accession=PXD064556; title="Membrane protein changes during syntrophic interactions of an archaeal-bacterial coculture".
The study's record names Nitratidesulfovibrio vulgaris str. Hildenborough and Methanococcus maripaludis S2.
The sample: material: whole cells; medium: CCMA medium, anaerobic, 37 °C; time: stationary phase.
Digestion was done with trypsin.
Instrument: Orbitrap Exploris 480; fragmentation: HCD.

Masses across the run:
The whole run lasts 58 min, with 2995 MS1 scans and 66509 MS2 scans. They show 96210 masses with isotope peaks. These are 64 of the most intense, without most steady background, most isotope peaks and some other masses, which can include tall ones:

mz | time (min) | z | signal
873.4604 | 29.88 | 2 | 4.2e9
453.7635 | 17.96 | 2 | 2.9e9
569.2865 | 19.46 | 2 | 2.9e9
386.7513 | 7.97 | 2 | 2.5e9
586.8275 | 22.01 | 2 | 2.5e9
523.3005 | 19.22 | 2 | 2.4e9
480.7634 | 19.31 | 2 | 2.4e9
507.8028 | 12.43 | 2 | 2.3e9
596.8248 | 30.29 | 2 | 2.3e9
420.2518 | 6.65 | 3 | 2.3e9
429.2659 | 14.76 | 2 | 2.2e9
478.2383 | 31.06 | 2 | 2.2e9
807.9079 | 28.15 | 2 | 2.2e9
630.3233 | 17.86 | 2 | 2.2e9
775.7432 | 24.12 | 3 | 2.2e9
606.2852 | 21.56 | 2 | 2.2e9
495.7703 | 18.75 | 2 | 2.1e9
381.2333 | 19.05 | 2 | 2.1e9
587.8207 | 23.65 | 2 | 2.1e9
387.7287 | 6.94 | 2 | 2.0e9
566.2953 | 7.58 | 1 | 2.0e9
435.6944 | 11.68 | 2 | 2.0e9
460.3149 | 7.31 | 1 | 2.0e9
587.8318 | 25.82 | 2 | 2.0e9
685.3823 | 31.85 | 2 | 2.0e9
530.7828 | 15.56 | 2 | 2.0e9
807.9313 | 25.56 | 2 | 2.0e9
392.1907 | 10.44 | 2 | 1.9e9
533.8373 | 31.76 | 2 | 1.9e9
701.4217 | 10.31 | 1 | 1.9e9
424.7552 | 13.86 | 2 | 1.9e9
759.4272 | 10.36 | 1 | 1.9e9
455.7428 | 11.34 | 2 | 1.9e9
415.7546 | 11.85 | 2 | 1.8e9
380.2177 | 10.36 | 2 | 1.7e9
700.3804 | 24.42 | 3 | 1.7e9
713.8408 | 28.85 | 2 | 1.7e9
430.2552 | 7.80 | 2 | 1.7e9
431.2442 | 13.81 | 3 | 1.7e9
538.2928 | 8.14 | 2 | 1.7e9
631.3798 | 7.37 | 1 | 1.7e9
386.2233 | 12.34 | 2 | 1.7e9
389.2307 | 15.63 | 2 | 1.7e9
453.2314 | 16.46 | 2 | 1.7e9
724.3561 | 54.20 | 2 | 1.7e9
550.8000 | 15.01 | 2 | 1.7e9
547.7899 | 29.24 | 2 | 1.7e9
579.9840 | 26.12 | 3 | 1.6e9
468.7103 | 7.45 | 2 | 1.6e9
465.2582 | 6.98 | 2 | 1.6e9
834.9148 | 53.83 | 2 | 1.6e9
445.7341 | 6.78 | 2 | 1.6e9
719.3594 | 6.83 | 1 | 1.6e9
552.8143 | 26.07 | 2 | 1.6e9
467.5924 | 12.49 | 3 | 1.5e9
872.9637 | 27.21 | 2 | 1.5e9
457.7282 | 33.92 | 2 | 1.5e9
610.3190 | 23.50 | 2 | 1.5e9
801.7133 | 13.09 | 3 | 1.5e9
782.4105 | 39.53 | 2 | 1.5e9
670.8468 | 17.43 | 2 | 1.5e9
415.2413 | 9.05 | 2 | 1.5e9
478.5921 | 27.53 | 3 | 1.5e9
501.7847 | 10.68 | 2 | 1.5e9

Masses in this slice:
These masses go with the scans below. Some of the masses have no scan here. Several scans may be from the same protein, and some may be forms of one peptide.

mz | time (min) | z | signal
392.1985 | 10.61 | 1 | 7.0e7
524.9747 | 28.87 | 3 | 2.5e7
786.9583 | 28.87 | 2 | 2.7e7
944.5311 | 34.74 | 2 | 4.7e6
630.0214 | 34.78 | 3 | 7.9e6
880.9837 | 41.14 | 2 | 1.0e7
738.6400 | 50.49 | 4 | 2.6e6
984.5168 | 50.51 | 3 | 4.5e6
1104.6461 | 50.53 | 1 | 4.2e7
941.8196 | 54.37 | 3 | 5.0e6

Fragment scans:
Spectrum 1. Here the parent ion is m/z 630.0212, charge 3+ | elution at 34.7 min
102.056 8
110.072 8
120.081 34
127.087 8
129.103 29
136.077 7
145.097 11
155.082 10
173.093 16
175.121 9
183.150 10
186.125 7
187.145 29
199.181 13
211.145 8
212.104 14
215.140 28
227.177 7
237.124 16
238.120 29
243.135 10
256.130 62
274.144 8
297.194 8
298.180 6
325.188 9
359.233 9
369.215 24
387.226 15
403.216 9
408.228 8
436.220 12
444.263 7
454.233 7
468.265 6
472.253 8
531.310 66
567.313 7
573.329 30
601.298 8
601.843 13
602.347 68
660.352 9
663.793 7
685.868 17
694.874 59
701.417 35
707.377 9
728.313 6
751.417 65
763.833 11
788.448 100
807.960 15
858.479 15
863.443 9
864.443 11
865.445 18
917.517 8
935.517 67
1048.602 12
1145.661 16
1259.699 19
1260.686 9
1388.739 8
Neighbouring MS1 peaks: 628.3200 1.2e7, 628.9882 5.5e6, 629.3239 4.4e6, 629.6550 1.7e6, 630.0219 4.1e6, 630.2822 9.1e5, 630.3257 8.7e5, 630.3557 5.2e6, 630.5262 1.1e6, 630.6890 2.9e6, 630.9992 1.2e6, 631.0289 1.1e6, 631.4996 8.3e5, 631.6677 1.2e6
Peak identities: 531.310 (y4), 602.347 (y5), 701.417 (y6), 788.448 (y7), 935.517 (y8), 468.265 (y8(2+)), 1048.602 (y9), 1145.661 (y10), 573.329 (y10(2+)), 601.843 (y11(2+)), 1259.699 (y12), 1388.739 (y13), 694.874 (y13(2+)), 751.417 (y14(2+)), 807.960 (y15(2+)), 858.479 (y16(2+)), 173.093 (b2), 274.144 (b3), 387.226 (b4), 129.103 (y1-H2O), 685.868 (y13-H2O(2+)), 155.082 (b2-H2O), 256.130 (b3-H2O), 369.215 (b4-H2O), 145.097 (a2), 359.233 (a4), 183.150 (internal PL-CO), 187.145 (internal TL-CO), 199.181 (internal LL-CO), 211.145 (internal PL), 212.104 (internal GGP), 215.140 (internal TL), 227.177 (internal LL), 243.135 (internal LE), 325.188 (internal GGPL), 102.056 (imm E), 120.081 (imm F)
Assignment: ATTLLEGGPLFSVAPMRK
Estimated confidence: secure, 99%
Source protein: Tungsten formylmethanofuran dehydrogenase family protein/molybdopterin binding protein (DVU_0175, Q72FN8, Nitratidesulfovibrio vulgaris)

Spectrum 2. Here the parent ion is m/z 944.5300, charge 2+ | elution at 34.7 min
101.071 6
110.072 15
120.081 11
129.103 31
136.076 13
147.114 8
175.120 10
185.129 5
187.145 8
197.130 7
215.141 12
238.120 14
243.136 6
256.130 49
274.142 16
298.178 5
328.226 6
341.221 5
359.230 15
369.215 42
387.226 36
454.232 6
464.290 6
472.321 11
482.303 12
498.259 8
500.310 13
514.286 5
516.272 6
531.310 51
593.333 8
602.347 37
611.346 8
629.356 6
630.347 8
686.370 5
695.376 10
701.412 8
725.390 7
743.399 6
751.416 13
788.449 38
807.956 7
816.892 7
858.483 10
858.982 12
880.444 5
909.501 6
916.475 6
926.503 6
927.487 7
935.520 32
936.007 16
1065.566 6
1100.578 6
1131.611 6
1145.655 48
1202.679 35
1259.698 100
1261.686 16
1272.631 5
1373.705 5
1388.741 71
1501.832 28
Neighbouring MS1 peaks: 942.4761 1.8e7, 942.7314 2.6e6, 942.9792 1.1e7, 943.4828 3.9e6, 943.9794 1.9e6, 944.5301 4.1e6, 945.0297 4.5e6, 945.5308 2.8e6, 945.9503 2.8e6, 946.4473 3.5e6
Same neutral mass as scan 1, in a different charge state and at about the same time. The peaks in common include that scan's y7, y8, y10, y12, y13, y14(2+), y15(2+) and y16(2+).
Peak identities: 147.114 (y1), 531.310 (y4), 602.347 (y5), 701.412 (y6), 788.449 (y7), 935.520 (y8), 1145.655 (y10), 1202.679 (y11), 1259.698 (y12), 630.347 (y12(2+)), 1388.741 (y13), 1501.832 (y14), 751.416 (y14(2+)), 807.956 (y15(2+)), 858.483 (y16(2+)), 274.142 (b3), 387.226 (b4), 500.310 (b5), 629.356 (b6), 686.370 (b7), 743.399 (b8), 129.103 (y1-H2O), 514.286 (y4-NH3), 593.333 (y11-NH3(2+)), 256.130 (b3-H2O), 369.215 (b4-H2O), 482.303 (b5-H2O), 611.346 (b6-H2O), 725.390 (b8-H2O), 359.230 (a4), 936.007 (prec-NH3(2+)), 187.145 (internal TL-CO), 197.130 (internal TL-H2O), 215.141 (internal TL), 243.136 (internal LE), 328.226 (internal TLL), 120.081 (imm F), 858.982 (y16(2+) isotope)
Assignment: ATTLLEGGPLFSVAPMRK
Estimated confidence: secure, 99%
Source protein: Tungsten formylmethanofuran dehydrogenase family protein/molybdopterin binding protein (DVU_0175, Q72FN8, Nitratidesulfovibrio vulgaris)

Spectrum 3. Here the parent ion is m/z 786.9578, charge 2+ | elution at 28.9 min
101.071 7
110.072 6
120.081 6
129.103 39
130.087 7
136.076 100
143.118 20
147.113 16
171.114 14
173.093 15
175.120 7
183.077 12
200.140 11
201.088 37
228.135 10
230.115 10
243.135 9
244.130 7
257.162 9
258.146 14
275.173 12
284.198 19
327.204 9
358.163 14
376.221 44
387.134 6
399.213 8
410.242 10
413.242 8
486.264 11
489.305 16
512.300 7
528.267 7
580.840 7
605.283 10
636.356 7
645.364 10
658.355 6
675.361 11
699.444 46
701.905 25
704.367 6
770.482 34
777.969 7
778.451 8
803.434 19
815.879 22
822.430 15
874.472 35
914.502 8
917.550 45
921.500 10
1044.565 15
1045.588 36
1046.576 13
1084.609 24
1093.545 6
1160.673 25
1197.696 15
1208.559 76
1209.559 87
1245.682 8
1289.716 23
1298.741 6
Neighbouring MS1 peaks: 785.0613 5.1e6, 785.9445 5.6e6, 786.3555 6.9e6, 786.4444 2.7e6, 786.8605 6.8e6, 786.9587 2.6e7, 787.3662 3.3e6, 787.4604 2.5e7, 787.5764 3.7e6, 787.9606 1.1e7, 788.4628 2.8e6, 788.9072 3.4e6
Peak identities: 147.113 (y1), 275.173 (y2), 376.221 (y3), 489.305 (y4), 699.444 (y6), 770.482 (y7), 917.550 (y8), 1160.673 (y10), 580.840 (y10(2+)), 1289.716 (y11), 645.364 (y11(2+)), 701.905 (y12(2+)), 171.114 (b2), 284.198 (b3), 413.242 (b4), 528.267 (b5), 803.434 (b7), 874.472 (b8), 486.264 (b9(2+)), 1084.609 (b10), 1197.696 (b11), 1298.741 (b12), 129.103 (y1-H2O), 130.087 (y1-NH3), 257.162 (y2-H2O), 258.146 (y2-NH3), 636.356 (y11-H2O(2+)), 143.118 (a2), 778.451 (prec-NH3(2+)), 230.115 (internal TQ), 243.135 (internal IE), 244.130 (internal DK), 358.163 (internal IED), 101.071 (imm Q), 120.081 (imm F)
Assignment: GIIEDKFAPIITQK
Estimated confidence: secure, 99%
Source protein: Tungsten formylmethanofuran dehydrogenase family protein/molybdopterin binding protein (DVU_0175, Q72FN8, Nitratidesulfovibrio vulgaris)

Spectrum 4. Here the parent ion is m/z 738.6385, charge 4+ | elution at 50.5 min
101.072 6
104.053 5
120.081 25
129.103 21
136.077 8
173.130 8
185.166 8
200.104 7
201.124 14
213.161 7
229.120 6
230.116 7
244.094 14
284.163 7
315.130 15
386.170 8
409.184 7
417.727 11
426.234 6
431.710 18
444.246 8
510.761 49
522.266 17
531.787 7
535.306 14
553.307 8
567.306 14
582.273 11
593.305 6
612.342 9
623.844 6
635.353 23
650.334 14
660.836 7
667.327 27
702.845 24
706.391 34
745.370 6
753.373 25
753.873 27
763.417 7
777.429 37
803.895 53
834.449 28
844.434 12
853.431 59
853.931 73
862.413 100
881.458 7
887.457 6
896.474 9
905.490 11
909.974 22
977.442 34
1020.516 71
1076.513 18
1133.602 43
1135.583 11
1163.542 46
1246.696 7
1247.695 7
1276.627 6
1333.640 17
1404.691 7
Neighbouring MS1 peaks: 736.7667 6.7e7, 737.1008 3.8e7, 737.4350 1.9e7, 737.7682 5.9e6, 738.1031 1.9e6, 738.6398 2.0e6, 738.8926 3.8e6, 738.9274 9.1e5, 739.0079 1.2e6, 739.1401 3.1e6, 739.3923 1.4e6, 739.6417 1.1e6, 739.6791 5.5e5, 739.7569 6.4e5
Peak identities: 535.306 (y4), 650.334 (y5), 862.413 (y7), 431.710 (y7(2+)), 977.442 (y8), 1076.513 (y9), 1163.542 (y10), 582.273 (y10(2+)), 1276.627 (y11), 1333.640 (y12), 667.327 (y12(2+)), 1404.691 (y13), 702.845 (y13(2+)), 753.373 (y14(2+)), 803.895 (y15(2+)), 853.431 (y16(2+)), 909.974 (y17(2+)), 409.184 (b4), 522.266 (b5), 635.353 (b6), 706.391 (b7), 777.429 (b8), 834.449 (b9), 417.727 (b9(2+)), 905.490 (b10), 1020.516 (b11), 510.761 (b11(2+)), 1133.602 (b12), 567.306 (b12(2+)), 1246.696 (b13), 623.844 (b13(2+)), 844.434 (y16-H2O(2+)), 444.246 (b10-H2O(2+)), 129.103 (a2), 173.130 (internal VT-CO), 185.166 (internal IV-CO), 200.104 (internal AAG), 201.124 (internal VT), 213.161 (internal IV), 229.120 (internal DL), 230.116 (internal TAG), 244.094 (internal GAD), 315.130 (internal AGAD), 104.053 (imm M), 753.873 (y14(2+) isotope), 853.931 (y16(2+) isotope), 1247.695 (b13 isotope)
Assignment: GVHDLLAAGADLIVTTAGLSVDPDDMTRK
Estimated confidence: secure, 99%
Source protein: Tungsten formylmethanofuran dehydrogenase family protein/molybdopterin binding protein (DVU_0175, Q72FN8, Nitratidesulfovibrio vulgaris)

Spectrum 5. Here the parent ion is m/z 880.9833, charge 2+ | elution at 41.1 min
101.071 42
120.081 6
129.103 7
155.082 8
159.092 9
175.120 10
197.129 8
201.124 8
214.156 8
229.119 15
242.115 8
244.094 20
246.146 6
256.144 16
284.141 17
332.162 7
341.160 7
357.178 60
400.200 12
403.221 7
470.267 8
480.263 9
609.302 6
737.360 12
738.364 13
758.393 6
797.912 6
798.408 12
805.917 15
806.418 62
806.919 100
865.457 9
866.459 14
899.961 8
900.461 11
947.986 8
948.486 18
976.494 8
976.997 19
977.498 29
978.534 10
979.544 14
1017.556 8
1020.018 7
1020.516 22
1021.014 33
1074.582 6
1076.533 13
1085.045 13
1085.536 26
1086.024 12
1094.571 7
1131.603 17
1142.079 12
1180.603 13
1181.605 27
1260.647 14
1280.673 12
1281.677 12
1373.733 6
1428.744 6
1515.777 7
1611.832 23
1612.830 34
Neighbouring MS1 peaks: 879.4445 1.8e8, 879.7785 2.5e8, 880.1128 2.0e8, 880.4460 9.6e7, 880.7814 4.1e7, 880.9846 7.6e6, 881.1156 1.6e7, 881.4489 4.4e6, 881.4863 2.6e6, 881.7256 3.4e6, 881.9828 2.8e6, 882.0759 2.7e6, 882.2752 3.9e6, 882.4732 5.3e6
Peak identities: 175.120 (y1), 1017.556 (y9), 1074.582 (y10), 1131.603 (y11), 1260.647 (y12), 1373.733 (y13), 155.082 (b2-H2O), 246.146 (a3), 120.081 (imm F)
Assignment: ATTLLEGGPLFSVAPMR isolated at M+1
Estimated confidence: probable, 90%
Source protein: Tungsten formylmethanofuran dehydrogenase family protein/molybdopterin binding protein (DVU_0175, Q72FN8, Nitratidesulfovibrio vulgaris)

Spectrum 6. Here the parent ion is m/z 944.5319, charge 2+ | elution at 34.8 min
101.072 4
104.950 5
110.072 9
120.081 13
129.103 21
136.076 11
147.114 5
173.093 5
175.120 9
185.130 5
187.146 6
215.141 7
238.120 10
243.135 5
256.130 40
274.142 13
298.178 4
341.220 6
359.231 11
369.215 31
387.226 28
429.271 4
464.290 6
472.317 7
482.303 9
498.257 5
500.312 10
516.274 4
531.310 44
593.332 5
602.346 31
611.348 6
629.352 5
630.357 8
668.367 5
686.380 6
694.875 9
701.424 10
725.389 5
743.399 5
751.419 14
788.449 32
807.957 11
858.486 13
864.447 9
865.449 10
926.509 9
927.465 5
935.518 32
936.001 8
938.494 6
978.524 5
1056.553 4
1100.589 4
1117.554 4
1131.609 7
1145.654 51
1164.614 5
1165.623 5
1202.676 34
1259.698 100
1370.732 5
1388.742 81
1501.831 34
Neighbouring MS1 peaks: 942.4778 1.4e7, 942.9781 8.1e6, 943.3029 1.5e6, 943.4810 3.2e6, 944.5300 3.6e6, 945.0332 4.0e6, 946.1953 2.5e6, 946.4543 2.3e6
Same precursor as scan 2 and at about the same time. The peaks in common include that scan's y11, y12, y12(2+), y13, y14, y14(2+), y15(2+) and y16(2+).
Peak identities: 147.114 (y1), 531.310 (y4), 602.346 (y5), 701.424 (y6), 788.449 (y7), 935.518 (y8), 1145.654 (y10), 1202.676 (y11), 1259.698 (y12), 630.357 (y12(2+)), 1388.742 (y13), 694.875 (y13(2+)), 1501.831 (y14), 751.419 (y14(2+)), 807.957 (y15(2+)), 858.486 (y16(2+)), 173.093 (b2), 274.142 (b3), 387.226 (b4), 500.312 (b5), 629.352 (b6), 686.380 (b7), 743.399 (b8), 129.103 (y1-H2O), 593.332 (y11-NH3(2+)), 1370.732 (y13-H2O), 256.130 (b3-H2O), 369.215 (b4-H2O), 482.303 (b5-H2O), 611.348 (b6-H2O), 668.367 (b7-H2O), 725.389 (b8-H2O), 359.231 (a4), 472.317 (a5), 187.146 (internal TL-CO), 215.141 (internal TL), 243.135 (internal LE), 429.271 (internal TTLL), 120.081 (imm F)
Assignment: ATTLLEGGPLFSVAPMRK
Estimated confidence: secure, 99%
Source protein: Tungsten formylmethanofuran dehydrogenase family protein/molybdopterin binding protein (DVU_0175, Q72FN8, Nitratidesulfovibrio vulgaris)

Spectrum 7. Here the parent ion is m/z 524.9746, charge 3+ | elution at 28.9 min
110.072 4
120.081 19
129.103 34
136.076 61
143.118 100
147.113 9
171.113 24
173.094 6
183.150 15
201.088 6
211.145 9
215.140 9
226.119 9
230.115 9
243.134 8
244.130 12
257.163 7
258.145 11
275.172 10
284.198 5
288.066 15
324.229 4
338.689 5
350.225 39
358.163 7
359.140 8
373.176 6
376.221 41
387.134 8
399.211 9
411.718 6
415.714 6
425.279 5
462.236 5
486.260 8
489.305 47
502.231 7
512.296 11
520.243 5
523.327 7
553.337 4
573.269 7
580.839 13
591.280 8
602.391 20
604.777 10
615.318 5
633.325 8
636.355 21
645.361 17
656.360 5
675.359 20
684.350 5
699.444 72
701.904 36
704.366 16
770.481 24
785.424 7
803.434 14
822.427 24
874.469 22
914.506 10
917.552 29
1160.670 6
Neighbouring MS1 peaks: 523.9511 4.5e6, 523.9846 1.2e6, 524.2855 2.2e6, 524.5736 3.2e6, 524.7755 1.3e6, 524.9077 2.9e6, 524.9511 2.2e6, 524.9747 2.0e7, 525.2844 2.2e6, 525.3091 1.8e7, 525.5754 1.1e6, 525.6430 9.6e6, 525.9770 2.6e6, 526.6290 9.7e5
The same neutral mass as scan 3, at another charge and at about the same time. The peaks in common include that scan's y4, y6, y7, y8, y10, y10(2+), y11(2+) and y12(2+).
Peak identities: 147.113 (y1), 275.172 (y2), 376.221 (y3), 489.305 (y4), 602.391 (y5), 699.444 (y6), 350.225 (y6(2+)), 770.481 (y7), 917.552 (y8), 523.327 (y9(2+)), 1160.670 (y10), 580.839 (y10(2+)), 645.361 (y11(2+)), 701.904 (y12(2+)), 171.113 (b2), 284.198 (b3), 656.360 (b6), 803.434 (b7), 874.469 (b8), 486.260 (b9(2+)), 129.103 (y1-H2O), 257.163 (y2-H2O), 258.145 (y2-NH3), 636.355 (y11-H2O(2+)), 785.424 (b7-H2O), 143.118 (a2), 183.150 (internal PI-CO), 211.145 (internal PI), 215.140 (internal IT), 230.115 (internal TQ), 243.134 (internal IE), 244.130 (internal DK), 324.229 (internal PII), 358.163 (internal IED), 373.176 (internal EDK), 425.279 (internal PIIT), 462.236 (internal DKFA), 520.243 (internal EDKF), 553.337 (internal PIITQ), 120.081 (imm F)
Assignment: GIIEDKFAPIITQK
Estimated confidence: secure, 99%
Source protein: Tungsten formylmethanofuran dehydrogenase family protein/molybdopterin binding protein (DVU_0175, Q72FN8, Nitratidesulfovibrio vulgaris)

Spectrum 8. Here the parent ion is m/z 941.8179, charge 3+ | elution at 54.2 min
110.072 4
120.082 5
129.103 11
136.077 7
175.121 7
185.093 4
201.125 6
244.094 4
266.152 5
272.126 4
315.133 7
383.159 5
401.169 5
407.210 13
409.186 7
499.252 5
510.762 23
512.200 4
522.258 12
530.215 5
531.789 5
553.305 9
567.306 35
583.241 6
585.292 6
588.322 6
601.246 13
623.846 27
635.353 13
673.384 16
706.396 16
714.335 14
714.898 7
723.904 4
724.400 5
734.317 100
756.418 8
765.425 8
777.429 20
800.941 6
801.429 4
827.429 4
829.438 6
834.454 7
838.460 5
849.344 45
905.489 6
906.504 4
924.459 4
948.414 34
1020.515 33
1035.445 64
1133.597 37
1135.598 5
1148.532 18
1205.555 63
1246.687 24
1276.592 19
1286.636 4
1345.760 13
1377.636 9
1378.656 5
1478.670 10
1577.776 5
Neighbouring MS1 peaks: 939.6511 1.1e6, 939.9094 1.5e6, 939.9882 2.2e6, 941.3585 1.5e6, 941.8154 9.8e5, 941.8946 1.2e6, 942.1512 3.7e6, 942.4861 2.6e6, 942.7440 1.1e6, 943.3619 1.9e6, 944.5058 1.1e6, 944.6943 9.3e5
Compared with scan 4, this peptide measures about 128.09 Da lighter. The peaks in common include that scan's b9, b10, b11, b11(2+), b12, b12(2+), b13 and b13(2+). Shifted by that mass: that scan's y4 to 407.210 (y3 here), y7 to 734.317 (y6 here), y8 to 849.344 (y7 here), y9 to 948.414 (y8 here), y10 to 1035.445 (y9 here).
Peak identities: 175.121 (y1), 407.210 (y3), 734.317 (y6), 849.344 (y7), 948.414 (y8), 1035.445 (y9), 1148.532 (y10), 1205.555 (y11), 1276.592 (y12), 1377.636 (y13), 409.186 (b4), 635.353 (b6), 706.396 (b7), 777.429 (b8), 834.454 (b9), 905.489 (b10), 1020.515 (b11), 510.762 (b11(2+)), 1133.597 (b12), 567.306 (b12(2+)), 1246.687 (b13), 623.846 (b13(2+)), 1345.760 (b14), 673.384 (b14(2+)), 723.904 (b15(2+)), 838.460 (b18(2+)), 714.898 (b15-H2O(2+)), 765.425 (b16-H2O(2+)), 800.941 (b17-H2O(2+)), 129.103 (a2), 201.125 (internal VT), 244.094 (internal GAD), 315.133 (internal AGAD), 110.072 (imm H), 724.400 (b15(2+) isotope)
Assignment: GVHDLLAAGADLIVTTAGLSVDPDDMTR
Estimated confidence: secure, 99%
Source protein: Tungsten formylmethanofuran dehydrogenase family protein/molybdopterin binding protein (DVU_0175, Q72FN8, Nitratidesulfovibrio vulgaris)

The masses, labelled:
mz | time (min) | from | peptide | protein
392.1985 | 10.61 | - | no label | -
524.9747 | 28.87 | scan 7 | GIIEDKFAPIITQK | Tungsten formylmethanofuran dehydrogenase family protein/molybdopterin binding protein (Q72FN8)
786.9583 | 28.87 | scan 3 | GIIEDKFAPIITQK | Tungsten formylmethanofuran dehydrogenase family protein/molybdopterin binding protein (Q72FN8)
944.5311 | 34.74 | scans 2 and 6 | ATTLLEGGPLFSVAPMRK | Tungsten formylmethanofuran dehydrogenase family protein/molybdopterin binding protein (Q72FN8)
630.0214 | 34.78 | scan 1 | ATTLLEGGPLFSVAPMRK | Tungsten formylmethanofuran dehydrogenase family protein/molybdopterin binding protein (Q72FN8)
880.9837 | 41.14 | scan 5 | ATTLLEGGPLFSVAPMR isolated at M+1 | Tungsten formylmethanofuran dehydrogenase family protein/molybdopterin binding protein (Q72FN8)
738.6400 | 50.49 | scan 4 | GVHDLLAAGADLIVTTAGLSVDPDDMTRK | Tungsten formylmethanofuran dehydrogenase family protein/molybdopterin binding protein (Q72FN8)
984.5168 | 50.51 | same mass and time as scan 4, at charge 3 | GVHDLLAAGADLIVTTAGLSVDPDDMTRK | Tungsten formylmethanofuran dehydrogenase family protein/molybdopterin binding protein (Q72FN8)
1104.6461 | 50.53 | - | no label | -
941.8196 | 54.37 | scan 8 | GVHDLLAAGADLIVTTAGLSVDPDDMTR | Tungsten formylmethanofuran dehydrogenase family protein/molybdopterin binding protein (Q72FN8)

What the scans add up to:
- Scans 1, 2, 3, 4, 5, 6, 7 and 8: 5 peptides of Tungsten formylmethanofuran dehydrogenase family protein/molybdopterin binding protein (DVU_0175, Q72FN8, Nitratidesulfovibrio vulgaris). These scans cover residues 356-373, 388-401 and 425-453 of its 543 residues.